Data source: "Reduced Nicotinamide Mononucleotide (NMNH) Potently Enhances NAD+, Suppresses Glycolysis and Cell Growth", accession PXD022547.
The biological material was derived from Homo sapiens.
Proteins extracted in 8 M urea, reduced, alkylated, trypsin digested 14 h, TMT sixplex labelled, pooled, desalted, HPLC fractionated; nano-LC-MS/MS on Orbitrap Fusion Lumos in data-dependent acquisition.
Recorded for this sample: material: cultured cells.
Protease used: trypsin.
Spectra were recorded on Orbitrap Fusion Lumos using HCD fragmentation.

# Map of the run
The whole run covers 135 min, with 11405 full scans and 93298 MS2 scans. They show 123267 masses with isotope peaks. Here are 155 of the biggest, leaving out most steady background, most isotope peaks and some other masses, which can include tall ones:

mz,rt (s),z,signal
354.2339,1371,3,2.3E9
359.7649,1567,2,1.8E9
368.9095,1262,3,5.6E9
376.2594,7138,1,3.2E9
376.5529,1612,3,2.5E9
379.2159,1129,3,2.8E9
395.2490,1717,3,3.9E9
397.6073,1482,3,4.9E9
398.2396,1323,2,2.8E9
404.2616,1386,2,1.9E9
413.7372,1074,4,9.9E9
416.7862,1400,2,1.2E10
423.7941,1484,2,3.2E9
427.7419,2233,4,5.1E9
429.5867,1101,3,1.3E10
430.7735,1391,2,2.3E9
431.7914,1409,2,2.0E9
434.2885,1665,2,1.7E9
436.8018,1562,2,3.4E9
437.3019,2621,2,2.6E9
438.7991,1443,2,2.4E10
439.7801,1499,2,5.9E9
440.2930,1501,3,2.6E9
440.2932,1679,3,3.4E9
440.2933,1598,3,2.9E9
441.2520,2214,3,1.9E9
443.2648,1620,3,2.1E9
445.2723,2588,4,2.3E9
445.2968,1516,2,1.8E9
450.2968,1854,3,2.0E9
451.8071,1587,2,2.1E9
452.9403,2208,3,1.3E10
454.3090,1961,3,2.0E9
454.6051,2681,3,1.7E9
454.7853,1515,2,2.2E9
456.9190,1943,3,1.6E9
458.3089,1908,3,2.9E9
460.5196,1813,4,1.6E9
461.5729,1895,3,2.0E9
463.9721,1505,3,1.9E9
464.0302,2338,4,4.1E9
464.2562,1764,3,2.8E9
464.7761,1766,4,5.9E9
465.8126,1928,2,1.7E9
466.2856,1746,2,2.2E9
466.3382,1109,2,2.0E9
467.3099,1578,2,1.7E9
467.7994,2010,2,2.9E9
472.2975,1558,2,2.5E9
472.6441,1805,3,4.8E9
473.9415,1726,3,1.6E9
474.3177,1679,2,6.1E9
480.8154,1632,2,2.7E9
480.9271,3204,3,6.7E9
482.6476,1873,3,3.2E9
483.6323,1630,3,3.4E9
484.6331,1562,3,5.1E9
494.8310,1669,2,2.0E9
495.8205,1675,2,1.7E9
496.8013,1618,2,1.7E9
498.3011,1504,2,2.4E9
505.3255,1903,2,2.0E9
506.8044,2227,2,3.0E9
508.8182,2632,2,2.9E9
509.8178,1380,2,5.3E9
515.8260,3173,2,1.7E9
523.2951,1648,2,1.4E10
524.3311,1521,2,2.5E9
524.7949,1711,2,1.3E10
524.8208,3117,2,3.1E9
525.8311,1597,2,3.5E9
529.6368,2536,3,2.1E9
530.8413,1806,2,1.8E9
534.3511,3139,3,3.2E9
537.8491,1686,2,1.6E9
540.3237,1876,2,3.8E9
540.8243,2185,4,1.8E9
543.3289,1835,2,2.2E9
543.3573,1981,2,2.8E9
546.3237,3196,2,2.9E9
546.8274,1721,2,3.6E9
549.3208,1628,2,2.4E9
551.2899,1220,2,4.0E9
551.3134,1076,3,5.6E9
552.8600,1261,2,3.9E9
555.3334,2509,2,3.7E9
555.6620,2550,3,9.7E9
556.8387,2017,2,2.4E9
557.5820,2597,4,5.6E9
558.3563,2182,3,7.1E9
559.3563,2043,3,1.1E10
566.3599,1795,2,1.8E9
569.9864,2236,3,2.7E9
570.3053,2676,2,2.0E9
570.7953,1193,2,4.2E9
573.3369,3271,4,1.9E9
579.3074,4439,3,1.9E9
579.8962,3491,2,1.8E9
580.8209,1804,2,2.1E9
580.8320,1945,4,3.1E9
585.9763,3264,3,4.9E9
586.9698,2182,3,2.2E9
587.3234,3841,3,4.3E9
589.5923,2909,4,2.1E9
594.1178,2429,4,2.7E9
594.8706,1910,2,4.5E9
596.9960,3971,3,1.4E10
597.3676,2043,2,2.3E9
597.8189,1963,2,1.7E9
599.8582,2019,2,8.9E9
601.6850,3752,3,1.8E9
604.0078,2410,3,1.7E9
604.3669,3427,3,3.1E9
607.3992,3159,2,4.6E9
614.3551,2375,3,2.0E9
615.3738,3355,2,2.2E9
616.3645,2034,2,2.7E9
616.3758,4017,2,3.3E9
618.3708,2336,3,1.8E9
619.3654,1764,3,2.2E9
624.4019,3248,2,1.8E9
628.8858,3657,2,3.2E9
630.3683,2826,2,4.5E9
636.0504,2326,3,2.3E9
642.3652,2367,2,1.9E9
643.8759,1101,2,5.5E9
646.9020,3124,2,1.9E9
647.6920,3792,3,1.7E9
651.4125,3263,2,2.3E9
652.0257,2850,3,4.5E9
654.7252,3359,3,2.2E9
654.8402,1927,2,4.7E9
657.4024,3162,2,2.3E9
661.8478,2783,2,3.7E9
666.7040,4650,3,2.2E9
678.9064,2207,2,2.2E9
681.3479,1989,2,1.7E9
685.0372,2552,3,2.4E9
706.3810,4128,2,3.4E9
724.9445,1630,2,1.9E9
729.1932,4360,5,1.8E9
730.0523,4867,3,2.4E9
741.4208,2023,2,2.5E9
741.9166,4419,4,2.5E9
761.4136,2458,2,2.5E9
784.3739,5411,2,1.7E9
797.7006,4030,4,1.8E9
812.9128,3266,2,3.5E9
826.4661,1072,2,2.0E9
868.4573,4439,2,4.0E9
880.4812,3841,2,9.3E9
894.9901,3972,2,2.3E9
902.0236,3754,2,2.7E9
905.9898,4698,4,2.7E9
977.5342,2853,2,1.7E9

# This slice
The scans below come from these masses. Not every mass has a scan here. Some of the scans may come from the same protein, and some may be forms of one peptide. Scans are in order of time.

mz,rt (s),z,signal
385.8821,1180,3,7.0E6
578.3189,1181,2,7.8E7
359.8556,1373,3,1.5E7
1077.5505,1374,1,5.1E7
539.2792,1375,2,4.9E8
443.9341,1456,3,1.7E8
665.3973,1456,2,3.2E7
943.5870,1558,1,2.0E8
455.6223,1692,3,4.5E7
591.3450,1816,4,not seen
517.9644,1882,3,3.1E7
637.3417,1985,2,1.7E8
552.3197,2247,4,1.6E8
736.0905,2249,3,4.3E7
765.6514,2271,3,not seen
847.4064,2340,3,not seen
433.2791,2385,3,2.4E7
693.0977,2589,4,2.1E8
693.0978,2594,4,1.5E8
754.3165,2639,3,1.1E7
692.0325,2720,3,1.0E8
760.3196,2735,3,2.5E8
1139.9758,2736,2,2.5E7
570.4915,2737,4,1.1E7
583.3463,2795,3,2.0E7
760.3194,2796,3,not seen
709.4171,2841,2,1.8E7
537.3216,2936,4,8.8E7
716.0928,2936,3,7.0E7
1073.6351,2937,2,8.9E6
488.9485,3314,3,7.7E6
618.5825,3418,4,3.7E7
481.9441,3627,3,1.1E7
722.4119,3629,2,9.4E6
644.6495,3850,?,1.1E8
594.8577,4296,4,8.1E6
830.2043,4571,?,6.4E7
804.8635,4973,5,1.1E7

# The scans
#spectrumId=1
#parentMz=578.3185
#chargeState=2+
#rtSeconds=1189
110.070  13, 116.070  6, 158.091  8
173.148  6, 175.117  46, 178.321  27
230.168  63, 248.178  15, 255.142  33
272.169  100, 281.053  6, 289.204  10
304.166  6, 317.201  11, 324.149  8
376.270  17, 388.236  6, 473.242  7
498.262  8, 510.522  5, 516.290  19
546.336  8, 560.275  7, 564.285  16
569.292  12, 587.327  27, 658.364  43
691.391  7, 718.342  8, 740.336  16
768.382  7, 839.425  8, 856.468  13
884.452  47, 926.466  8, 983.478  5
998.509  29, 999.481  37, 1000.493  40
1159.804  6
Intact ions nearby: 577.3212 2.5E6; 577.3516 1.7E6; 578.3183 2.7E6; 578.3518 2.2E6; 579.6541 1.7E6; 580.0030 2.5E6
Labelled peaks:
- y1 +R, 175.117
- y2 +P, 272.169
- y4 +PE, 498.262
- y5 +A, 569.292
- y7 +QA, 768.382
- y8 +A, 839.425
- b1 +[TMT6plex]-S, 317.201
- b2 +A, 388.236
- b3 +Q, 516.290
- b4 +A, 587.327
- b5 +A, 658.364
- b7 +PE, 884.452
- y1-NH3, 158.091
- y2-NH3, 255.142
- a1, 289.204
- a7, 856.468
- tag ion, 230.168
Best match: [TMT6plex]-SAQAAPEPR 99%

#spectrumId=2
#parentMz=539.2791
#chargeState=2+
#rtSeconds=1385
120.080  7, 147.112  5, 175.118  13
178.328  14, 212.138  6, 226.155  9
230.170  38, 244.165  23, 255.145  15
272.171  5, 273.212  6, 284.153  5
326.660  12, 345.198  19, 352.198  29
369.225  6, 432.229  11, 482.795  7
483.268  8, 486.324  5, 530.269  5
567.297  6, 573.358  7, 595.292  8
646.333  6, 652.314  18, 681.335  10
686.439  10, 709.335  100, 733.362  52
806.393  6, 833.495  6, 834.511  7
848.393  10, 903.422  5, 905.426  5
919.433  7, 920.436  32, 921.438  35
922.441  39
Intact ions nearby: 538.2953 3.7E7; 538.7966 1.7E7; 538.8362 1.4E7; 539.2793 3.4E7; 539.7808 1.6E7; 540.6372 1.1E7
Labelled peaks:
- y1 +R, 175.118
- y2 +P, 272.171
- y3 +P, 369.225
- y5 +GG, 483.268
- y6 +Y, 646.333
- y7 +S, 733.362
- b1 +[TMT6plex]-D, 345.198
- b2 +S, 432.229
- b3 +Y, 595.292
- b4 +G, 652.314
- b5 +G, 709.335
- b6 +P, 806.393
- y2-NH3, 255.145
- y3-NH3, 352.198
- a3, 567.297
- p-H2O^2, 530.269
- tag ion, 230.170
Best match: [TMT6plex]-DSYGGPPR 99%

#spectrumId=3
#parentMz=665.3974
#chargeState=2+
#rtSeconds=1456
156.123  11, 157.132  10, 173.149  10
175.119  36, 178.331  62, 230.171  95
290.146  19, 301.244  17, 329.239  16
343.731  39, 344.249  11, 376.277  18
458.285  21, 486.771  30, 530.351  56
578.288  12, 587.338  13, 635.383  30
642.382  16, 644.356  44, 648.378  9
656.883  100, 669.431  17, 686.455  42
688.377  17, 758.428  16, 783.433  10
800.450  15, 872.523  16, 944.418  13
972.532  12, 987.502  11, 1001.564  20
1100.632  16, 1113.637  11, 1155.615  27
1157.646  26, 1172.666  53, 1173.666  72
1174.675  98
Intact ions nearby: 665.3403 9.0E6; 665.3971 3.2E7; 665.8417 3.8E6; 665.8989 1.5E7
Labelled peaks:
- y1 +K[TMT6plex], 376.277
- y3 +PG, 530.351
- y4 +R, 686.455
- y4^2, 343.731
- y6 +AD, 872.523
- y7 +E, 1001.564
- b1 +[TMT6plex]-V, 329.239
- b2 +E, 458.285
- b4 +AD, 644.356
- b5 +R, 800.450
- y4-NH3, 669.431
- b5-NH3, 783.433
- a1, 301.244
- p-NH3^2, 656.883
- tag ion, 230.171
Best match: [TMT6plex]-VEADRPGK[TMT6plex] 99%

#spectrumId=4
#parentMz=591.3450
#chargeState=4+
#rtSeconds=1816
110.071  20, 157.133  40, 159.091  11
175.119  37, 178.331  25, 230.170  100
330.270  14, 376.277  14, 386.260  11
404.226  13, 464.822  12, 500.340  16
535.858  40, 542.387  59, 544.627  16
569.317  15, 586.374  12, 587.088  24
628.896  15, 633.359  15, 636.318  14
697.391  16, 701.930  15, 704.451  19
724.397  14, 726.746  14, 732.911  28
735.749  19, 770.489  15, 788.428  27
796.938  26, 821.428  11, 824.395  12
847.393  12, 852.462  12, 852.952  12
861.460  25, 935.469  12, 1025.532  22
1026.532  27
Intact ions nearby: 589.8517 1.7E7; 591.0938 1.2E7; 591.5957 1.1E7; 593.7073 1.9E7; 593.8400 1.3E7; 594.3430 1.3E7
Labelled peaks:
- y1 +R, 175.119
- y8, 935.469
- y10^2 +TK[TMT6plex], 697.391
- y11^2 +A, 732.911
- y12^2 +Q, 796.938
- y13^2 +E, 861.460
- y15^3 +K[TMT6plex]V, 726.746
- b3 +AIK[TMT6plex], 542.387
- b5 +VE, 770.489
- y11-NH3^2, 724.397
- y12-NH3^2, 788.428
- y13-H2O^2, 852.462
- y13-NH3^2, 852.952
- a2, 157.133
- p-NH3^4, 587.088
- int(K[TMT6plex]VE), 586.374
- tag ion, 230.170
Best match: AIK[TMT6plex]VEQATK[TMT6plex]PSFESGRR 99%

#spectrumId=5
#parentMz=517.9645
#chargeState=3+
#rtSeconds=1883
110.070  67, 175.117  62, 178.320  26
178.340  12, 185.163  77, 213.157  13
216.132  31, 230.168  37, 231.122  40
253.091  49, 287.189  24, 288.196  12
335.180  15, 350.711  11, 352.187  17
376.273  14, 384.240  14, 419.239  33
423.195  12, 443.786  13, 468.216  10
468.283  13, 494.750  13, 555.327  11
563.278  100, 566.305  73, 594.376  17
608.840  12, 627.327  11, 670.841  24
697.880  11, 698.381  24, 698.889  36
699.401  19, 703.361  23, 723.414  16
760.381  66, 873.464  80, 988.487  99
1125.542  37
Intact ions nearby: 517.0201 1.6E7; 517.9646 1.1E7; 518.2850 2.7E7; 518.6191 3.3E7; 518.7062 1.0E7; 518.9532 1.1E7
Labelled peaks:
- y1 +R, 175.117
- y6^2, 350.711
- b1 +[TMT6plex]-G, 287.189
- b2 +P, 384.240
- b4 +PL, 594.376
- b5 +E, 723.414
- y5-NH3, 555.327
- tag ion, 230.168
Best match: [TMT6plex]-GPPLEEQGALRR 90%

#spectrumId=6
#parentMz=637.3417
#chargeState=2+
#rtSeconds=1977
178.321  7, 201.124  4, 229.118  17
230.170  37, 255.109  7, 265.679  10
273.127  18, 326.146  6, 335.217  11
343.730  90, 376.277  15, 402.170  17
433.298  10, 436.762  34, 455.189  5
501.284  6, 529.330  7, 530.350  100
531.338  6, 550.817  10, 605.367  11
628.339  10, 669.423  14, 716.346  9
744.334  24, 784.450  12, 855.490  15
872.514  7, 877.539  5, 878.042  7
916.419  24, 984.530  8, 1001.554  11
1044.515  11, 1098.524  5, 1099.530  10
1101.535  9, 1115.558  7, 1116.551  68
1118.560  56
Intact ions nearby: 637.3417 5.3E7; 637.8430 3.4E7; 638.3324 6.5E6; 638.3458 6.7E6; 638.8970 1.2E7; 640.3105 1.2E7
Against scan 3, the neutral mass is about 56.11 Da lighter. Recurring here: that scan's y1, y3, y4^2, y6 and y7. Shifted by that mass: scan 3's b1 to 273.127 (b2 here), b2 to 402.170 (b3 here), b5 to 744.334 (b6 here).
Labelled peaks:
- y1 +K[TMT6plex], 376.277
- y2 +G, 433.298
- y3 +P, 530.350
- y4^2 +R, 343.730
- y6 +AD, 872.514
- y6^2, 436.762
- y7 +E, 1001.554
- y7^2, 501.284
- y8^2 +V, 550.817
- b2 +[Acetyl]-MV, 273.127
- b3 +E, 402.170
- b6 +ADR, 744.334
- y4-NH3, 669.423
- y4-NH3^2, 335.217
- y5-NH3, 784.450
- y6-NH3, 855.490
- y7-NH3, 984.530
- p-H2O^2, 628.339
- int(VE-CO), 201.124
- int(VE), 229.118
- tag ion, 230.170
Best match: [Acetyl]-MVEADRPGK[TMT6plex] 99%

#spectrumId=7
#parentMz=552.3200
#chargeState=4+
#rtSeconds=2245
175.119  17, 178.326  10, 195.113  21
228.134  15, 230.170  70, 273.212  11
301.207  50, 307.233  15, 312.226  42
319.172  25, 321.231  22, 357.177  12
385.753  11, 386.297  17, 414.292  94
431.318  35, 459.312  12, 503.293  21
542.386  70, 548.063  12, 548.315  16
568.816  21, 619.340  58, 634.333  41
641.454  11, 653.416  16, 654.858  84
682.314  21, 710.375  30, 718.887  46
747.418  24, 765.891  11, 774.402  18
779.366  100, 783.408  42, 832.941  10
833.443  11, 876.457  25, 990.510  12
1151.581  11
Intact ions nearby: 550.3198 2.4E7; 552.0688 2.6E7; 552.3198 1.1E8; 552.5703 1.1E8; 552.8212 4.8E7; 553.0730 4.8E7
Relative to scan 4, the neutral mass is about 156.10 Da lighter. The peaks in common include scan 4's b3 and y1. Moved by the same mass, divided by the ion's charge: that scan's y8 to 779.366 (y7 here), y10^2 to 619.340 (y9^2 here), y11^2 to 654.858 (y10^2 here), y12^2 to 718.887 (y11^2 here), y13^2 to 783.408 (y12^2 here).
Labelled peaks:
- y1 +R, 175.119
- y3 +SG, 319.172
- y6 +SFE, 682.314
- y7 +P, 779.366
- y8^2 +K[TMT6plex], 568.816
- y9^2 +T, 619.340
- y10^2 +A, 654.858
- y11^2 +Q, 718.887
- y12^2 +E, 783.408
- y13^2 +V, 832.941
- b3 +AIK[TMT6plex], 542.386
- b4 +V, 641.454
- b4^2, 321.231
- b5^2 +E, 385.753
- y11-NH3^2, 710.375
- y12-H2O^2, 774.402
- b4-H2O^2, 312.226
- p-NH3^4, 548.063
- int(VEQ), 357.177
- int(TK[TMT6plex]-CO), 431.318
- int(TK[TMT6plex]), 459.312
- tag ion, 230.170
- p-NH3^4 M+1, 548.315
- y13^2 M+1, 833.443
Best match: AIK[TMT6plex]VEQATK[TMT6plex]PSFESGR 99%

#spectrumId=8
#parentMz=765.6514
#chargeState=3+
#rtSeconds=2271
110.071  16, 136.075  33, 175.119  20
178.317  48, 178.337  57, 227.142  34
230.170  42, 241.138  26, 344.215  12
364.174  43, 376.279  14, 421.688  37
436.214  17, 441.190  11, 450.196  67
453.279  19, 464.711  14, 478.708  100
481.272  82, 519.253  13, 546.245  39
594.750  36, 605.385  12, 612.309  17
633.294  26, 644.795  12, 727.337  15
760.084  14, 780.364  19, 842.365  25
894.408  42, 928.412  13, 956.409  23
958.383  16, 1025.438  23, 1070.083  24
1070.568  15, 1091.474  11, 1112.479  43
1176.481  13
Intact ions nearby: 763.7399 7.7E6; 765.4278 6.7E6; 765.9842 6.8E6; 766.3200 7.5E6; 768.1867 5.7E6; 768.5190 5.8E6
Labelled peaks:
- y1 +R, 175.119
- y4 +SSS, 436.214
- y10, 1176.481
- b2 +[TMT6plex]-GG, 344.215
- b3 +H, 481.272
- b3^2, 241.138
- b4 +M, 612.309
- b5 +D, 727.337
- b5^2, 364.174
- b6 +D, 842.365
- b6^2, 421.688
- b7^2 +G, 450.196
- b8 +G, 956.409
- b8^2, 478.708
- y10-CH4SO, 1112.479
- b7-H2O^2, 441.190
- b10-H2O^2, 594.750
- a3, 453.279
- a8, 928.412
- H immonium, 110.071
- Y immonium, 136.075
- tag ion, 230.170
Best match: [TMT6plex]-GGHMDDGGYSM[Oxidation]NFNMSSSR 55%; [TMT6plex]-GGHMDDGGYSMNFNM[Oxidation]SSSR 40%
Too few site-determining ions to place the modification firmly.

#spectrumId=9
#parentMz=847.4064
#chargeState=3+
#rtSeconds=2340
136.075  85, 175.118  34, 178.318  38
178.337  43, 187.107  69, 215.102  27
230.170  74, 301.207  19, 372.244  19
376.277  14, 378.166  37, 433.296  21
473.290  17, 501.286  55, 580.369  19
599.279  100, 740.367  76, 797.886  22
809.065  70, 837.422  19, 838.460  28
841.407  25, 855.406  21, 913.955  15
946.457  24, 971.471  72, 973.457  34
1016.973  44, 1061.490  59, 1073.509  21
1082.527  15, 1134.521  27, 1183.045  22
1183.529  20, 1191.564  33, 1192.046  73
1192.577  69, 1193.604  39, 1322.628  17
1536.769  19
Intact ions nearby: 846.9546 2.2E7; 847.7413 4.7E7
Labelled peaks:
- y1 +R, 175.118
- y5, 599.279
- y11^2, 740.367
- y12^2 +D, 797.886
- y13^2 +D, 855.406
- y19^3, 809.065
- b2 +DV, 215.102
- b3 +Y, 378.166
- b8, 946.457
- b9 +D, 1061.490
- b14^2, 913.955
- b15^2 +D, 971.471
- y15-NH3^2, 973.457
- y16-NH3^2, 1016.973
- y17-NH3^2, 1073.509
- a2, 187.107
- p-H2O^3, 841.407
- int(K[TMT6plex]D), 473.290
- Y immonium, 136.075
- tag ion, 230.170
Best match: DVYLSPRDDGYSTK[TMT6plex]DSYSSR 90%

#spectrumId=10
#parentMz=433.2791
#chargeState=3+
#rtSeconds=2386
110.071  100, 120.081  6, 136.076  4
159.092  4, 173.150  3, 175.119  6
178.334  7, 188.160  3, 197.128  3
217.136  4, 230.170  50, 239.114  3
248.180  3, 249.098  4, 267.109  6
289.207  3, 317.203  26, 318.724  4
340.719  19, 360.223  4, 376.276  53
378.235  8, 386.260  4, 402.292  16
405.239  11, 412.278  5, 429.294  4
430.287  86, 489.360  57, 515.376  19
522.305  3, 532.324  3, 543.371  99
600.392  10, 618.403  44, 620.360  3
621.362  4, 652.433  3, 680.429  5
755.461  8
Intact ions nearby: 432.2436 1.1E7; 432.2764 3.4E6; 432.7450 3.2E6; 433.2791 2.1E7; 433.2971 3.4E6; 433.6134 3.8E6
Labelled peaks:
- y1 +K[TMT6plex], 376.276
- y2 +L, 489.360
- y3 +E, 618.403
- y4 +H, 755.461
- y4^2, 378.235
- b1 +[TMT6plex]-S, 317.203
- b2 +L, 430.287
- b3 +I, 543.371
- b4 +H, 680.429
- b4^2, 340.719
- b5^2 +E, 405.239
- y3-H2O, 600.392
- b2-H2O, 412.278
- a1, 289.207
- a2, 402.292
- a3, 515.376
- a4, 652.433
- int(HE-CO), 239.114
- int(HE-H2O), 249.098
- int(HE), 267.109
- H immonium, 110.071
- tag ion, 230.170
Best match: [TMT6plex]-SLIHELK[TMT6plex] 99%

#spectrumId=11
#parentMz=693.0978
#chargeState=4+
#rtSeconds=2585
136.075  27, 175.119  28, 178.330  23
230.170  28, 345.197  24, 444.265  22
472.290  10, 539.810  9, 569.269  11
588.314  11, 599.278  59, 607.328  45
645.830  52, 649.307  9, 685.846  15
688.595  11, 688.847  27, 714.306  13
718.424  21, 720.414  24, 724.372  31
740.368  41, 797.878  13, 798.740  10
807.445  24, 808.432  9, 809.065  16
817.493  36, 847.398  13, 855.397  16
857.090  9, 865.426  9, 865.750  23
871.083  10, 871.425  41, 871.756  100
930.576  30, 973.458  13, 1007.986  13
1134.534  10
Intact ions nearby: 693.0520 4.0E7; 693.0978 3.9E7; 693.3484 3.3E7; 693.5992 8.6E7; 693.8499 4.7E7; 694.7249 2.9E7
Compared with scan 9, this peptide measures about 229.16 Da heavier. Recurring here: that scan's y1, y5, y11^2, y12^2, y13^2 and y19^3. Shifted by that mass: that scan's b2 to 444.265, b3 to 607.328.
Labelled peaks:
- y1 +R, 175.119
- y5, 599.278
- y6 +D, 714.306
- y11^2, 740.368
- y12^2 +D, 797.878
- y13^2 +D, 855.397
- y19^3, 809.065
- b1 +[TMT6plex]-D, 345.197
- b2 +V, 444.265
- b3 +Y, 607.328
- b4 +L, 720.414
- b5 +S, 807.445
- b8^2 +PRD, 588.314
- b9^2 +D, 645.830
- b15^3, 724.372
- b19^3, 865.750
- y15-NH3^2, 973.458
- p-H2O^4, 688.595
- p-NH3^4, 688.847
- Y immonium, 136.075
- tag ion, 230.170
Best match: [TMT6plex]-DVYLSPRDDGYSTK[TMT6plex]DSYSSR 99%

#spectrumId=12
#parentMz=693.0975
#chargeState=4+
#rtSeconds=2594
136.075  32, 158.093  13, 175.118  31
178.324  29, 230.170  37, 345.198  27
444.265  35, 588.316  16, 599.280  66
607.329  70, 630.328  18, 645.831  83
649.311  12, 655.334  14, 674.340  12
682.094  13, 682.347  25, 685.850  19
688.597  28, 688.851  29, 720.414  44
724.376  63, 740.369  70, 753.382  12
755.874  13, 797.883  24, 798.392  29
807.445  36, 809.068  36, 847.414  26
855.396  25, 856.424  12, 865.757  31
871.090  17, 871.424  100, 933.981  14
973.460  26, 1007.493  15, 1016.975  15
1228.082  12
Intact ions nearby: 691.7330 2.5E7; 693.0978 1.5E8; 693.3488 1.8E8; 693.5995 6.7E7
The same precursor as scan 11 and at about the same time. Recurring here: that scan's b15^3, b19^3, y1, y5, y11^2, y12^2, y13^2 and y19^3.
Labelled peaks:
- y1 +R, 175.118
- y5, 599.280
- y9^2, 630.328
- y11^2 +GY, 740.369
- y12^2 +D, 797.883
- y13^2 +D, 855.396
- y19^3, 809.068
- b1 +[TMT6plex]-D, 345.198
- b2 +V, 444.265
- b3 +Y, 607.329
- b4 +L, 720.414
- b5 +S, 807.445
- b8^2 +PRD, 588.316
- b9^2 +D, 645.831
- b10^2 +G, 674.340
- b11^2 +Y, 755.874
- b15^3, 724.376
- b16^3 +S, 753.382
- b19^3 +YSS, 865.757
- y1-NH3, 158.093
- y15-NH3^2, 973.460
- y16-NH3^2, 1016.975
- p-H2O^4, 688.597
- p-NH3^4, 688.851
- Y immonium, 136.075
- tag ion, 230.170
- y12^2 M+1, 798.392
Best match: [TMT6plex]-DVYLSPRDDGYSTK[TMT6plex]DSYSSR 99%

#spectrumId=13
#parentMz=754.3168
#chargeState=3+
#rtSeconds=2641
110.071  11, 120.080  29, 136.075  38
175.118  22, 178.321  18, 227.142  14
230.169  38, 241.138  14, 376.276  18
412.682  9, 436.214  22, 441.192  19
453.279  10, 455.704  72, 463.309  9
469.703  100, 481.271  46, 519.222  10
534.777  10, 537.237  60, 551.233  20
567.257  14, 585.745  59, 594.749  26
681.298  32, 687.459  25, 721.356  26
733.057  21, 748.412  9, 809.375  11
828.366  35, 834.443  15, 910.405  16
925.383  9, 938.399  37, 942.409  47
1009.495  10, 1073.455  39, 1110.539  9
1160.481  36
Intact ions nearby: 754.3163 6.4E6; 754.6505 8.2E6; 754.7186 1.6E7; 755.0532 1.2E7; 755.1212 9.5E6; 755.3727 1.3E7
Labelled peaks:
- y1 +R, 175.118
- y4 +SSS, 436.214
- y5 +M, 567.257
- y6 +N, 681.298
- y7 +F, 828.366
- y8 +N, 942.409
- y9 +M, 1073.455
- y10 +S, 1160.481
- b3 +[TMT6plex]-GGH, 481.271
- b3^2, 241.138
- b6^2 +MDD[Dehydrated], 412.682
- b7^2 +G, 441.192
- b8 +G, 938.399
- b8^2, 469.703
- b9^2 +Y, 551.233
- b10^2 +S, 594.749
- y8-NH3, 925.383
- b10-H2O^2, 585.745
- a3, 453.279
- a8, 910.405
- H immonium, 110.071
- F immonium, 120.080
- Y immonium, 136.075
- tag ion, 230.169
Best match: [TMT6plex]-GGHMDD[Dehydrated]GGYSMNFNMSSSR 45%; [TMT6plex]-GGHMD[Dehydrated]DGGYSMNFNMSSSR 45%
Too few site-determining ions to place the modification firmly.

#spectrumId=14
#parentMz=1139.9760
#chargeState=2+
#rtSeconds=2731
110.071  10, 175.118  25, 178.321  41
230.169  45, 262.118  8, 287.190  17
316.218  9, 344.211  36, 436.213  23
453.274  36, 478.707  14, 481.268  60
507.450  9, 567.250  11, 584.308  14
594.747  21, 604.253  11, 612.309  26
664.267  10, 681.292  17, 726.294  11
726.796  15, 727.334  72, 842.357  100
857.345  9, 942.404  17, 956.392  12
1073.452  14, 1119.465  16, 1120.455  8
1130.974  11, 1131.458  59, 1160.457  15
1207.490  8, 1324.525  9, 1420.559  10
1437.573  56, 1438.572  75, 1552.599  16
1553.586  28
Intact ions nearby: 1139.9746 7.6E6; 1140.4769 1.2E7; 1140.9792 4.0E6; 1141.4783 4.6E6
Labelled peaks:
- y1 +R, 175.118
- y4 +SSS, 436.213
- y5 +M, 567.250
- y6 +N, 681.292
- y8 +NF, 942.404
- y9 +M, 1073.452
- y13, 1437.573
- y14 +D, 1552.599
- b1 +[TMT6plex]-G, 287.190
- b2 +G, 344.211
- b3 +H, 481.268
- b4 +M, 612.309
- b5 +D, 727.334
- b6 +D, 842.357
- b8 +GG, 956.392
- b9 +Y, 1119.465
- b12^2 +SMN, 726.294
- y6-NH3, 664.267
- y13-NH3, 1420.559
- b10-H2O^2, 594.747
- a2, 316.218
- a3, 453.274
- p-H2O^2, 1130.974
- p-NH3^2, 1131.458
- int(NF), 262.118
- H immonium, 110.071
- tag ion, 230.169
- b12^2 M+1, 726.796
- y13 M+1, 1438.572
Best match: [TMT6plex]-GGHMDDGGYSMNFNMSSSR 99%

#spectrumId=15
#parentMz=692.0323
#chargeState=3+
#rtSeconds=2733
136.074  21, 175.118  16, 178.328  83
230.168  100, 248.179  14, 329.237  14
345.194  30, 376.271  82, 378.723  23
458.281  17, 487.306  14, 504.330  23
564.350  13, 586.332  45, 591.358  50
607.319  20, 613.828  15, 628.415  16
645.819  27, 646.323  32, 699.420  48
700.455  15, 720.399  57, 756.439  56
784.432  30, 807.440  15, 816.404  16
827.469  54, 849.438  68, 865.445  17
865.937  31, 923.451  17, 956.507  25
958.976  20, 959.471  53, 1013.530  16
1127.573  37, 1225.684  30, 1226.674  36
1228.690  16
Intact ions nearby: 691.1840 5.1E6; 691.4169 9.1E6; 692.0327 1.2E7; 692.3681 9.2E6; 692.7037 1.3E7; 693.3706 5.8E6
Relative to scan 12, the neutral mass is about 695.29 Da lighter. Recurring here: that scan's b1, b3, b4, b5 and b9^2.
Labelled peaks:
- y1 +K[TMT6plex], 376.271
- y3 +ST, 564.350
- y5 +GY, 784.432
- y13^2, 865.445
- b1 +[TMT6plex]-D, 345.194
- b3 +VY, 607.319
- b4 +L, 720.399
- b5 +S, 807.440
- b9^2, 645.819
- Y immonium, 136.074
- tag ion, 230.168
- b9^2 M+1, 646.323
Best match: [TMT6plex]-DVYLSPRDDGYSTK[TMT6plex] 99%

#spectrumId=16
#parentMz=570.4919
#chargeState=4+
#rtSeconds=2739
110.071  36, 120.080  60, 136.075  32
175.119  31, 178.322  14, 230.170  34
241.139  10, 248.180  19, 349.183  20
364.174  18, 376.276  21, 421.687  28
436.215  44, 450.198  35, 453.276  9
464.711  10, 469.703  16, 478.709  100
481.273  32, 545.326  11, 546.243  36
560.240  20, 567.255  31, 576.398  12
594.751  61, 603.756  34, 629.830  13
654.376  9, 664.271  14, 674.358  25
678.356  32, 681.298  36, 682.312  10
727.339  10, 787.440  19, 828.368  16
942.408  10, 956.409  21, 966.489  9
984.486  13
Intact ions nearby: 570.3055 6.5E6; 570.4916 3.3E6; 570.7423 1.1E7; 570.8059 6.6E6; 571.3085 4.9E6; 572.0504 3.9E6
Same neutral mass as scan 14, in a different charge state and at about the same time. The peaks in common include that scan's b3, b5, b8, y1, y4, y5, y6 and y8.
Labelled peaks:
- y1 +R, 175.119
- y3 +SS, 349.183
- y4 +S, 436.215
- y5 +M, 567.255
- y6 +N, 681.298
- y7 +F, 828.368
- y8 +N, 942.408
- b3 +[TMT6plex]-GGH, 481.273
- b3^2, 241.139
- b5 +MD, 727.339
- b5^2, 364.174
- b6^2 +D, 421.687
- b7^2 +G, 450.198
- b8 +G, 956.409
- b8^2, 478.709
- b9^2 +Y, 560.240
- b10^2 +S, 603.756
- y6-NH3, 664.271
- b8-H2O^2, 469.703
- b10-H2O^2, 594.751
- a3, 453.276
- H immonium, 110.071
- F immonium, 120.080
- Y immonium, 136.075
- tag ion, 230.170
Best match: [TMT6plex]-GGHMDDGGYSMNFNMSSSR 99%

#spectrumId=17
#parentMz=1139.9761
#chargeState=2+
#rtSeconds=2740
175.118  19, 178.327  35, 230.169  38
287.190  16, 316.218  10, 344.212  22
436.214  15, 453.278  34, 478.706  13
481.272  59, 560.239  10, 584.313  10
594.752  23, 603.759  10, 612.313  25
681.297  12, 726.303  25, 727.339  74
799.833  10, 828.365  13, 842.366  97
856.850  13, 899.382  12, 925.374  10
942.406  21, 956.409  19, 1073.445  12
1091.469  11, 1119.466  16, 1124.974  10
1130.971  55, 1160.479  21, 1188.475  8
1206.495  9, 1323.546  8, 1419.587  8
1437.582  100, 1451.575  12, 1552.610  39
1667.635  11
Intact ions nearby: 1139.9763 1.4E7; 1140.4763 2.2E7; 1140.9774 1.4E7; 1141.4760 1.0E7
The same precursor as scan 14 and at about the same time. Shared peaks include that scan's b12^2, y1, y4, y6, y8, y9, y13 and y14.
Labelled peaks:
- y1 +R, 175.118
- y4 +SSS, 436.214
- y6 +NM, 681.297
- y7 +F, 828.365
- y8 +N, 942.406
- y9 +M, 1073.445
- y10 +S, 1160.479
- y11 +Y, 1323.546
- y13 +GG, 1437.582
- y14 +D, 1552.610
- y15 +D, 1667.635
- b1 +[TMT6plex]-G, 287.190
- b2 +G, 344.212
- b3 +H, 481.272
- b4 +M, 612.313
- b5 +D, 727.339
- b6 +D, 842.366
- b7 +G, 899.382
- b8 +G, 956.409
- b9 +Y, 1119.466
- b9^2, 560.239
- b10 +S, 1206.495
- b10^2, 603.759
- b12 +MN, 1451.575
- b12^2, 726.303
- b13^2 +F, 799.833
- b14^2 +N, 856.850
- y8-NH3, 925.374
- y13-H2O, 1419.587
- b10-H2O^2, 594.752
- a2, 316.218
- a3, 453.278
- a4, 584.313
- a9, 1091.469
- p-H2O^2, 1130.971
- tag ion, 230.169
Best match: [TMT6plex]-GGHMDDGGYSMNFNMSSSR 99%

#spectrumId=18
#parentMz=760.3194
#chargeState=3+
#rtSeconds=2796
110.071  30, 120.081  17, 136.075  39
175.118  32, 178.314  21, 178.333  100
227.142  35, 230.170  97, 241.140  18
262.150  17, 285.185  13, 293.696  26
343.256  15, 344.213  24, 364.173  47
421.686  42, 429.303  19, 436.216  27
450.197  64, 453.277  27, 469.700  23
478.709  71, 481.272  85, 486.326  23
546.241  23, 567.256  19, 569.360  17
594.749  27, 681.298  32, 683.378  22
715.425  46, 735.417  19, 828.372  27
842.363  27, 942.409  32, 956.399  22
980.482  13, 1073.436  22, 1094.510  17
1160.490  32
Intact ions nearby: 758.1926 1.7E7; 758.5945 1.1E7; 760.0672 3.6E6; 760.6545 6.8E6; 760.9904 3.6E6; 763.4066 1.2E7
The same neutral mass as scan 14, in a different charge state. Shared peaks include scan 14's b6, b8, y1, y4, y5, y6, y8 and y9.
Labelled peaks:
- y1 +R, 175.118
- y2 +S, 262.150
- y4 +SS, 436.216
- y5 +M, 567.256
- y6 +N, 681.298
- y7 +F, 828.372
- y8 +N, 942.409
- y9 +M, 1073.436
- y10 +S, 1160.490
- b2 +[TMT6plex]-GG, 344.213
- b3 +H, 481.272
- b3^2, 241.140
- b5^2 +MD, 364.173
- b6 +D, 842.363
- b6^2, 421.686
- b7^2 +G, 450.197
- b8 +G, 956.399
- b8^2, 478.709
- b8-H2O^2, 469.700
- b10-H2O^2, 594.749
- a3, 453.277
- H immonium, 110.071
- F immonium, 120.081
- Y immonium, 136.075
- tag ion, 230.170
Best match: [TMT6plex]-GGHMDDGGYSMNFNMSSSR 99%

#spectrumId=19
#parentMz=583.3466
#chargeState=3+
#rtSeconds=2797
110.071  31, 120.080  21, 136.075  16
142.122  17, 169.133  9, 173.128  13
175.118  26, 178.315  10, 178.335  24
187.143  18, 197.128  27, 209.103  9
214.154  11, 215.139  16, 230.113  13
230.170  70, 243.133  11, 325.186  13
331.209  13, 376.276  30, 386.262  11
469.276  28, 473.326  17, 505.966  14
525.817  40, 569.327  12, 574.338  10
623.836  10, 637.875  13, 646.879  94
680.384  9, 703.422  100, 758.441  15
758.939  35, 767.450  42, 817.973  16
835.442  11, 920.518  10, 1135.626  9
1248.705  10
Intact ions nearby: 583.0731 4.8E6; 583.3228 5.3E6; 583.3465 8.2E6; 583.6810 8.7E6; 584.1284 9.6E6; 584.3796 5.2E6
Labelled peaks:
- y1 +R, 175.118
- y5^2, 469.276
- y6^2 +I, 525.817
- y8^2 +EL, 646.879
- y9^2 +L, 703.422
- y10^2 +Q, 767.450
- y11^2 +T, 817.973
- b2 +LT, 215.139
- y5-NH3, 920.518
- y8-H2O^2, 637.875
- y10-H2O^2, 758.441
- y10-NH3^2, 758.939
- b2-H2O, 197.128
- b3-H2O, 325.186
- a2, 187.143
- int(TQ), 230.113
- int(LE), 243.133
- Y immonium, 136.075
- tag ion, 230.170
Best match: LTQLELINK[TMT6plex]QYR 99%

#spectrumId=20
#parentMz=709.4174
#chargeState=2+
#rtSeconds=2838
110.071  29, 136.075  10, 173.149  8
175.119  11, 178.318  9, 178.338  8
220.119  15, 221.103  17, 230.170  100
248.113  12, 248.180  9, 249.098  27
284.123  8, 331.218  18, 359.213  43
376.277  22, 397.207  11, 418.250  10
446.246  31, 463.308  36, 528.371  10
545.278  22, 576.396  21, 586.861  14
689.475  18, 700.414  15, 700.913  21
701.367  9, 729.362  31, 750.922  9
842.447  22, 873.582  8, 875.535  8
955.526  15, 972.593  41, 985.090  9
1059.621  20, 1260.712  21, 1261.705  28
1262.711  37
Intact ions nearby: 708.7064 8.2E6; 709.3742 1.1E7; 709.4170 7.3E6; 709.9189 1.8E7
Labelled peaks:
- y1 +K[TMT6plex], 376.277
- y2 +S, 463.308
- y3 +I, 576.396
- y4 +L, 689.475
- y6 +GE, 875.535
- y7 +P, 972.593
- y8 +S, 1059.621
- b1 +[TMT6plex]-E, 359.213
- b2 +S, 446.246
- b5 +PGE, 729.362
- b6 +L, 842.447
- b7 +I, 955.526
- a1, 331.218
- a2, 418.250
- a5, 701.367
- p-H2O^2, 700.414
- p-NH3^2, 700.913
- int(PGE), 284.123
- int(PGEL), 397.207
- tag ion, 230.170
Best match: [TMT6plex]-ESPGELISK[TMT6plex] 99%

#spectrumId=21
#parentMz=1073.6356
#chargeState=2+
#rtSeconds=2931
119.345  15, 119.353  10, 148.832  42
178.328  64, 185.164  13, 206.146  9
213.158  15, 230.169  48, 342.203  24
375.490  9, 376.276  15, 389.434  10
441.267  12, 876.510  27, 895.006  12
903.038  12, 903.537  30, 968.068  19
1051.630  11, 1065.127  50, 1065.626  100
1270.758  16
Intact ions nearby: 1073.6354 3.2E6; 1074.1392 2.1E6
Labelled peaks:
- y1 +K[TMT6plex], 376.276
- y5, 876.510
- y11^2, 903.038
- b2 +IV, 213.158
- b3 +E, 342.203
- b4 +V, 441.267
- b9, 1270.758
- a2, 185.164
- p-NH3^2, 1065.127
- tag ion, 230.169
- p-NH3^2 M+1, 1065.626
Best match: IVEVLLMK[TMT6plex]DRETNK[TMT6plex] 90%

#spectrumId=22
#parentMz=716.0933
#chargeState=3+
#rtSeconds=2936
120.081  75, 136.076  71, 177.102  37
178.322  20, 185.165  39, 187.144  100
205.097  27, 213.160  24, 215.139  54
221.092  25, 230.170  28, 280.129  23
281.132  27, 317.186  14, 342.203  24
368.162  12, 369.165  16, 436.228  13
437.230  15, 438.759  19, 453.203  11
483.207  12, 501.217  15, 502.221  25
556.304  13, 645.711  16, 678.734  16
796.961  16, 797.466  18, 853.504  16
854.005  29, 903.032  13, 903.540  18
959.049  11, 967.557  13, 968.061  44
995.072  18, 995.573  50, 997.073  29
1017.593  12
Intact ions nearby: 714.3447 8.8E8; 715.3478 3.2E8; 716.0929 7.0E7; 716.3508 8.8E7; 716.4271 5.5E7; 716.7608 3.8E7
The same neutral mass as scan 21, in a different charge state and at about the same time. The peaks in common include that scan's b2, b3 and y11^2.
Labelled peaks:
- y5^2, 438.759
- y9^2, 796.961
- y10^2 +L, 853.504
- y11^2 +V, 903.032
- y12^2 +E, 967.557
- b2 +IV, 213.160
- b3 +E, 342.203
- y12-NH3^2, 959.049
- a2, 185.165
- tag ion, 230.170
- y9^2 M+1, 797.466
- y10^2 M+1, 854.005
- y11^2 M+1, 903.540
Best match: IVEVLLMK[TMT6plex]DRETNK[TMT6plex] 80%; other 20%

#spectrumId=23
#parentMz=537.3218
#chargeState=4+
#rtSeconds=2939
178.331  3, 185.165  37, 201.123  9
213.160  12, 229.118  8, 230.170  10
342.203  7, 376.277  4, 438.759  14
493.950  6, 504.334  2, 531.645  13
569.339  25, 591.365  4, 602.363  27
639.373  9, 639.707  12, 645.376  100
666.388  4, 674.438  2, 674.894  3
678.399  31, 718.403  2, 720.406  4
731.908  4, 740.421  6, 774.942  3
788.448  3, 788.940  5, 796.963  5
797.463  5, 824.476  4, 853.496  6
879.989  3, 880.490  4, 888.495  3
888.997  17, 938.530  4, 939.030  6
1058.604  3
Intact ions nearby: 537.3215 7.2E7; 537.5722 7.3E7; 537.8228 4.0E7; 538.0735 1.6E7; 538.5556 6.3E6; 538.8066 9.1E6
Same neutral mass as scan 21, in a different charge state and at about the same time. Recurring here: scan 21's b2, b3 and y1.
Labelled peaks:
- y1 +K[TMT6plex], 376.277
- y3 +TN, 591.365
- y4 +E, 720.406
- y5^2 +R, 438.759
- y7^2 +K[TMT6plex]D, 674.894
- y8^2 +M, 740.421
- y8^3, 493.950
- y9^2 +L, 796.963
- y9^3, 531.645
- y10^3 +L, 569.339
- y11^3 +V, 602.363
- y12^3 +E, 645.376
- y13^3 +V, 678.399
- b2 +IV, 213.160
- b3 +E, 342.203
- y7-NH3^2, 666.388
- y8-NH3^2, 731.908
- y9-NH3^2, 788.448
- a2, 185.165
- int(VE-CO), 201.123
- int(VE), 229.118
- tag ion, 230.170
- y9^2 M+1, 797.463
Best match: IVEVLLMK[TMT6plex]DRETNK[TMT6plex] 99%

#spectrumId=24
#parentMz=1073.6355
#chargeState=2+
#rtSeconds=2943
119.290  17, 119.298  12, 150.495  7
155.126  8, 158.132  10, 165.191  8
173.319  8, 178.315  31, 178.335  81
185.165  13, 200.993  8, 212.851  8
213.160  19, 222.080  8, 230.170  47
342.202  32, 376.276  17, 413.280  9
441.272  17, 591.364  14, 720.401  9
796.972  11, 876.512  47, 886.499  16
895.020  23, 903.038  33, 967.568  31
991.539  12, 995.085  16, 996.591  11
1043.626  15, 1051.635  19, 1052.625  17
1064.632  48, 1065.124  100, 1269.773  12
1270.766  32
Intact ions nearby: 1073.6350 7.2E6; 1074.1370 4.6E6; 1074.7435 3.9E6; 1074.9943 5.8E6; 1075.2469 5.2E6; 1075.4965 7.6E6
The same precursor as scan 21 and at about the same time. Recurring here: scan 21's b2, b3, b4, b9, y1, y5 and y11^2.
Labelled peaks:
- y1 +K[TMT6plex], 376.276
- y3 +TN, 591.364
- y4 +E, 720.401
- y5 +R, 876.512
- y6 +D, 991.539
- y9^2 +LMK[TMT6plex], 796.972
- y11^2 +VL, 903.038
- y12^2 +E, 967.568
- b2 +IV, 213.160
- b3 +E, 342.202
- b4 +V, 441.272
- b9, 1270.766
- a2, 185.165
- a4, 413.280
- p-H2O^2, 1064.632
- p-NH3^2, 1065.124
- tag ion, 230.170
Best match: IVEVLLMK[TMT6plex]DRETNK[TMT6plex] 99%

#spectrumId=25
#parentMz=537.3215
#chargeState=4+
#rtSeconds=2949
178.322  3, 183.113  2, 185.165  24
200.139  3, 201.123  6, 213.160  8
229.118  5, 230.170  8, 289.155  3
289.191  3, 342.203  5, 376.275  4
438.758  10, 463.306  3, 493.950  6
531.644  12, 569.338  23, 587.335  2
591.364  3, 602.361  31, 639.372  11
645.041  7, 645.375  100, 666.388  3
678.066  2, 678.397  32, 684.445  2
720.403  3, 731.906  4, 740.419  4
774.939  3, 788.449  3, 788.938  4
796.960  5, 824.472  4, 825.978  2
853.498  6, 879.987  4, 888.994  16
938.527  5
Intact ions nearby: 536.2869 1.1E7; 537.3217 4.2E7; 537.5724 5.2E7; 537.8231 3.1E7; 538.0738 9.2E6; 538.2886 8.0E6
The same neutral mass as scan 21, in a different charge state and at about the same time. The peaks in common include scan 21's b2, b3 and y1.
Labelled peaks:
- y1 +K[TMT6plex], 376.275
- y3 +TN, 591.364
- y4 +E, 720.403
- y5^2 +R, 438.758
- y8^2 +MK[TMT6plex]D, 740.419
- y8^3, 493.950
- y9^2 +L, 796.960
- y9^3, 531.644
- y10^2 +L, 853.498
- y10^3, 569.338
- y11^3 +V, 602.361
- y12^3 +E, 645.375
- y13^3 +V, 678.397
- b2 +IV, 213.160
- b3 +E, 342.203
- y7-NH3^2, 666.388
- y8-NH3^2, 731.906
- y9-NH3^2, 788.449
- a2, 185.165
- int(VE-CO), 201.123
- int(VE), 229.118
- tag ion, 230.170
Best match: IVEVLLMK[TMT6plex]DRETNK[TMT6plex] 99%

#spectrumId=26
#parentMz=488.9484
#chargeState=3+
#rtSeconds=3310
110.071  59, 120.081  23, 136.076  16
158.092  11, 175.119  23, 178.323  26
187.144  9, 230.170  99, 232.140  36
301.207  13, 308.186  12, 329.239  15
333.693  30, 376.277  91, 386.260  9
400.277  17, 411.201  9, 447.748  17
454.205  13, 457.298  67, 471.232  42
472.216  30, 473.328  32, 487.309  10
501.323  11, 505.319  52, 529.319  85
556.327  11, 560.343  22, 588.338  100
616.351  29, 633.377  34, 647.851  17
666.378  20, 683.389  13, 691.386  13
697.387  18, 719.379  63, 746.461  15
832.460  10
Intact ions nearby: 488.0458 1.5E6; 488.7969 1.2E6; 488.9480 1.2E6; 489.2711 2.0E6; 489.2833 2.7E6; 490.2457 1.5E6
Labelled peaks:
- y1 +K[TMT6plex], 376.277
- y2 +E, 505.319
- y3 +Q, 633.377
- y4 +L, 746.461
- b1 +[TMT6plex]-V, 329.239
- b2 +Q, 457.298
- b3 +M, 588.338
- b4 +M, 719.379
- b5 +L, 832.460
- y2-H2O, 487.309
- y3-NH3, 616.351
- y3-H2O^2, 308.186
- a3, 560.343
- a4, 691.386
- tag ion, 230.170
Best match: [TMT6plex]-VQMMLQEK[TMT6plex] 99%

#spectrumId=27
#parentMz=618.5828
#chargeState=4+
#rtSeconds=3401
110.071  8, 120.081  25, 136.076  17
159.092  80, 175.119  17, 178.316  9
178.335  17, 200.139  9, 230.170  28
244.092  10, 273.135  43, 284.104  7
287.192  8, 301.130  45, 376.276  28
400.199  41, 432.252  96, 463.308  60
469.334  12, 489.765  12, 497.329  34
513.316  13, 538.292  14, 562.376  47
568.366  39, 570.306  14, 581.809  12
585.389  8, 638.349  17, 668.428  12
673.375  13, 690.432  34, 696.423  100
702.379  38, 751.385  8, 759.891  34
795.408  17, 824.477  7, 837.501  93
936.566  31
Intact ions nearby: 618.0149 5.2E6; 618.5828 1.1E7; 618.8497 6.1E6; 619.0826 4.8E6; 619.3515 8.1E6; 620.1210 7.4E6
Labelled peaks:
- y1 +R, 175.119
- y4 +PQL, 513.316
- y7^2 +GHR, 432.252
- y8^2 +N[Deamidated], 489.765
- y9^2 +P, 538.292
- y10^2 +S, 581.809
- y11^2 +I, 638.349
- y13^2 +GA, 702.379
- y14^2 +D, 759.891
- y15^2 +A, 795.408
- b1 +[TMT6plex]-G, 287.192
- b3 +PI, 497.329
- b4 +A, 568.366
- b5 +Q, 696.423
- y14-NH3^2, 751.385
- a3, 469.334
- a5, 668.428
- int(ADG), 244.092
- H immonium, 110.071
- W immonium, 159.092
- tag ion, 230.170
Best match: [TMT6plex]-GPIAQWADGAISPN[Deamidated]GHRPQLR 98%

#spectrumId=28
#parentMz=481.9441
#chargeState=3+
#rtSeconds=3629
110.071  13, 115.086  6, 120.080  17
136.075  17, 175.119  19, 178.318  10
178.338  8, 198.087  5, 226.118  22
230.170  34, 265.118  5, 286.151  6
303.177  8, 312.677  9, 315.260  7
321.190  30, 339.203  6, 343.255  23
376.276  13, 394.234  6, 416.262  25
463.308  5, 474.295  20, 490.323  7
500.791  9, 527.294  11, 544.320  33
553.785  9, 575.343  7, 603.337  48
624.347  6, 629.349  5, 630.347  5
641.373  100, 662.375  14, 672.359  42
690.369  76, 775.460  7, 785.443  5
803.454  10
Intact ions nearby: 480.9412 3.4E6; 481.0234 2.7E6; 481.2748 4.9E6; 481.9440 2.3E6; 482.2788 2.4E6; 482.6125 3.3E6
Labelled peaks:
- y1 +R, 175.119
- y2 +Q, 303.177
- y3 +I, 416.262
- y4 +Q, 544.320
- y5 +P, 641.373
- y5^2, 321.190
- b1 +[TMT6plex]-I, 343.255
- b2 +M, 474.295
- b3 +E, 603.337
- b4 +S, 690.369
- b5 +L, 803.454
- y2-NH3, 286.151
- y4-NH3, 527.294
- y5-NH3, 624.347
- y5-NH3^2, 312.677
- b4-H2O, 672.359
- b5-H2O, 785.443
- a1, 315.260
- a3, 575.343
- a4, 662.375
- a5, 775.460
- int(PQ), 226.118
- int(LPQ), 339.203
- tag ion, 230.170
Best match: [TMT6plex]-IMESLPQIQR 99%

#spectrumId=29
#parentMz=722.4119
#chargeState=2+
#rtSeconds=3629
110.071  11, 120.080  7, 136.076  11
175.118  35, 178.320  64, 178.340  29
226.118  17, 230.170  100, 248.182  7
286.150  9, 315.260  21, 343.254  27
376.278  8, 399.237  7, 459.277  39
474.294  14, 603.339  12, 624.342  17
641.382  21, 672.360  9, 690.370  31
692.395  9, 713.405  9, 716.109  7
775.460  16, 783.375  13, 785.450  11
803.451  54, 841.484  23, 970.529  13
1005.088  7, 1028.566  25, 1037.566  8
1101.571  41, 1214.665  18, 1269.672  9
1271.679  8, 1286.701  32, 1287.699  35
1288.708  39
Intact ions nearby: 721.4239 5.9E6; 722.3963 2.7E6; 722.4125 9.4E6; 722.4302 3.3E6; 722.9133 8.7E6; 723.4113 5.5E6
Same neutral mass as scan 28, in a different charge state and at about the same time. The peaks in common include that scan's b1, b2, b3, b4, b5 and y1.
Labelled peaks:
- y1 +R, 175.118
- y7, 841.484
- y8 +E, 970.529
- y9 +M, 1101.571
- b1 +[TMT6plex]-I, 343.254
- b2 +M, 474.294
- b3 +E, 603.339
- b4 +S, 690.370
- b5 +L, 803.451
- b7 +PQ, 1028.566
- y2-NH3, 286.150
- y3-NH3, 399.237
- y5-NH3, 624.342
- b4-H2O, 672.360
- b5-H2O, 785.450
- a1, 315.260
- a5, 775.460
- p-H2O^2, 713.405
- int(PQ), 226.118
- tag ion, 230.170
Best match: [TMT6plex]-IMESLPQIQR 99%

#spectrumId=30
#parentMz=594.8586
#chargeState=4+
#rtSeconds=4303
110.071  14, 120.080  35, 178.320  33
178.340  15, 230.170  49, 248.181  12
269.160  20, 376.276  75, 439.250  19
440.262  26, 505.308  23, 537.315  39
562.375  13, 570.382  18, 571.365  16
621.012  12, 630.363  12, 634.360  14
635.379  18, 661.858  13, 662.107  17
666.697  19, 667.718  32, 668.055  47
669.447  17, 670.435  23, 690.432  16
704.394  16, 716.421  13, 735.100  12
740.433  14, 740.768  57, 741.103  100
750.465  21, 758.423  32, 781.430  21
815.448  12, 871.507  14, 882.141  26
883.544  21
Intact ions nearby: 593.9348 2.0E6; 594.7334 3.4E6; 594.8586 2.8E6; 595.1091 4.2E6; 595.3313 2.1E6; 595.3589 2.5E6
Labelled peaks:
- y1 +K[TMT6plex], 376.276
- y5^2, 439.250
- b3 +[TMT6plex]-IVE, 571.365
- b4 +V, 670.435
- b9^2, 750.465
- b13^3, 667.718
- tag ion, 230.170
- b13^3 M+1, 668.055
Best match: [TMT6plex]-IVEVLLMK[TMT6plex]DRETN[Deamidated]K[TMT6plex] 30%; other 70%

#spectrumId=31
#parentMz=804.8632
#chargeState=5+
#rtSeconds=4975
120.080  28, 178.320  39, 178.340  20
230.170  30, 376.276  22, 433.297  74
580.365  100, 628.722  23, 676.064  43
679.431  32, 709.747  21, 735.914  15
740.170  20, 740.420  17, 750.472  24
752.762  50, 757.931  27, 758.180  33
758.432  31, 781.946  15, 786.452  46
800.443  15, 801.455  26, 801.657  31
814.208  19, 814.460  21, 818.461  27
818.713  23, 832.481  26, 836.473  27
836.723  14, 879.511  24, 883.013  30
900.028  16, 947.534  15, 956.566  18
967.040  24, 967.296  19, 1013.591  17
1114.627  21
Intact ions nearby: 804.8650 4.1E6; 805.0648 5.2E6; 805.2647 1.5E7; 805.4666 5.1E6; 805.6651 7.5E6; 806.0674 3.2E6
Labelled peaks:
- y1 +K[TMT6plex], 376.276
- y2 +G, 433.297
- y3 +F, 580.365
- y4 +V, 679.431
- y5 +A, 750.472
- y6 +E, 879.511
- y11^2, 832.481
- y12^2 +T, 883.013
- y13^2 +E, 947.534
- b5, 800.443
- b13^2, 900.028
- b14^2 +L, 956.566
- b15^2 +N, 1013.591
- b15^3, 676.064
- b16^3 +T, 709.747
- b17^3 +E, 752.762
- b18^3 +T, 786.452
- b25^3, 1114.627
- p-NH3^5, 801.455
- F immonium, 120.080
- tag ion, 230.170
- p-NH3^5 M+1, 801.657
Best match: [TMT6plex]-VEADRPGK[TMT6plex]LFIGGLNTETNEK[TMT6plex]ALEAVFGK[TMT6plex] 90%

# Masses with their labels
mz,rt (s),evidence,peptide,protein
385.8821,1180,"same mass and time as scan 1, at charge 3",[TMT6plex]-SAQAAPEPR,WASHC2A (or a close relative)
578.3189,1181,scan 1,[TMT6plex]-SAQAAPEPR,WASHC2A (or a close relative)
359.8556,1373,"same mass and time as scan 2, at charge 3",[TMT6plex]-DSYGGPPR,RBMX (or a close relative)
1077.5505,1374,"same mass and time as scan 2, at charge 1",[TMT6plex]-DSYGGPPR,RBMX (or a close relative)
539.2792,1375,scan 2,[TMT6plex]-DSYGGPPR,RBMX (or a close relative)
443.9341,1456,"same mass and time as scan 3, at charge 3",[TMT6plex]-VEADRPGK[TMT6plex],RBMX (or a close relative)
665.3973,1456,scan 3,[TMT6plex]-VEADRPGK[TMT6plex],RBMX (or a close relative)
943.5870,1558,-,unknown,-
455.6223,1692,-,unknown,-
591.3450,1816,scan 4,AIK[TMT6plex]VEQATK[TMT6plex]PSFESGRR,RBMX
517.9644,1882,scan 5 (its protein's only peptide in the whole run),[TMT6plex]-GPPLEEQGALRR,NFKBIL1 (rests on one peptide)
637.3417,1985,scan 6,[Acetyl]-MVEADRPGK[TMT6plex],RBMX (or a close relative)
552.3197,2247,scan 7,AIK[TMT6plex]VEQATK[TMT6plex]PSFESGR,RBMX
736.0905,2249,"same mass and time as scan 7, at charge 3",AIK[TMT6plex]VEQATK[TMT6plex]PSFESGR,RBMX
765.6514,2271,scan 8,[TMT6plex]-GGHMDDGGYSM[Oxidation]NFNMSSSR (site uncertain),RBMX (or a close relative)
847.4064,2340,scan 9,DVYLSPRDDGYSTK[TMT6plex]DSYSSR,RBMX (or a close relative)
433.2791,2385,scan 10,[TMT6plex]-SLIHELK[TMT6plex],SYNE2
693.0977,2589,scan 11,[TMT6plex]-DVYLSPRDDGYSTK[TMT6plex]DSYSSR,RBMX (or a close relative)
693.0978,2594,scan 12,[TMT6plex]-DVYLSPRDDGYSTK[TMT6plex]DSYSSR,RBMX (or a close relative)
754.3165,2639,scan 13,[TMT6plex]-GGHMDD[Dehydrated]GGYSMNFNMSSSR (site uncertain),RBMX (or a close relative)
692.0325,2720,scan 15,[TMT6plex]-DVYLSPRDDGYSTK[TMT6plex],RBMX (or a close relative)
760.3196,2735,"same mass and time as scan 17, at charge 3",[TMT6plex]-GGHMDDGGYSMNFNMSSSR,RBMX (or a close relative)
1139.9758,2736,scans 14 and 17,[TMT6plex]-GGHMDDGGYSMNFNMSSSR,RBMX (or a close relative)
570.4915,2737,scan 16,[TMT6plex]-GGHMDDGGYSMNFNMSSSR,RBMX (or a close relative)
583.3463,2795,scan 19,LTQLELINK[TMT6plex]QYR,SYNE2 (or a close relative)
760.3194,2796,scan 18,[TMT6plex]-GGHMDDGGYSMNFNMSSSR,RBMX (or a close relative)
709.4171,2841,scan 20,[TMT6plex]-ESPGELISK[TMT6plex],SYNE2
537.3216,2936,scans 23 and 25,IVEVLLMK[TMT6plex]DRETNK[TMT6plex],RBMX (or a close relative)
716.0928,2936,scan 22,IVEVLLMK[TMT6plex]DRETNK[TMT6plex] (uncertain),"RBMX (or a close relative), if the peptide is right"
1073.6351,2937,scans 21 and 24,IVEVLLMK[TMT6plex]DRETNK[TMT6plex],RBMX (or a close relative)
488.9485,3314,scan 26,[TMT6plex]-VQMMLQEK[TMT6plex],SYNE2
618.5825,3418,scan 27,[TMT6plex]-GPIAQWADGAISPN[Deamidated]GHRPQLR,WASHC2A (or a close relative)
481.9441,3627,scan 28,[TMT6plex]-IMESLPQIQR,SYNE2
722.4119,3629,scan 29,[TMT6plex]-IMESLPQIQR,SYNE2
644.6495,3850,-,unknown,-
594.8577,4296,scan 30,[TMT6plex]-IVEVLLMK[TMT6plex]DRETN[Deamidated]K[TMT6plex] (only a guess),"RBMX (or a close relative), if the peptide is right"
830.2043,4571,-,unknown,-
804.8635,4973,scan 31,[TMT6plex]-VEADRPGK[TMT6plex]LFIGGLNTETNEK[TMT6plex]ALEAVFGK[TMT6plex],RBMX

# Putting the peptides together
- Scans 1 and 27: 2 peptides of WASH complex subunit 2A (WASHC2A, Q641Q2). These scans cover residues 1064-1084 and 1314-1322 of its 1341 residues. Each could also come from a close relative.
- Scans 2, 3, 4, 6, 7, 8, 9, 11, 12, 13, 14, 15, 16, 17, 18, 21, 23, 24, 25 and 31: 10 peptides of RNA-binding motif protein, X chromosome (RBMX, P38159). These scans cover residues 1-30, 34-47, 78-94, 126-144, 188-195 and 204-223 of its 391 residues. 7 of the peptides could also come from a close relative. Scans 22 and 30 may belong here too.
- Scans 10, 19, 20, 26, 28 and 29: 5 peptides of Nesprin-2 (SYNE2, Q8WXH0). These scans cover residues 872-880, 3878-3887, 4329-4336, 5739-5745 and 6190-6201 of its 6885 residues. 1 of the peptides could also come from a close relative.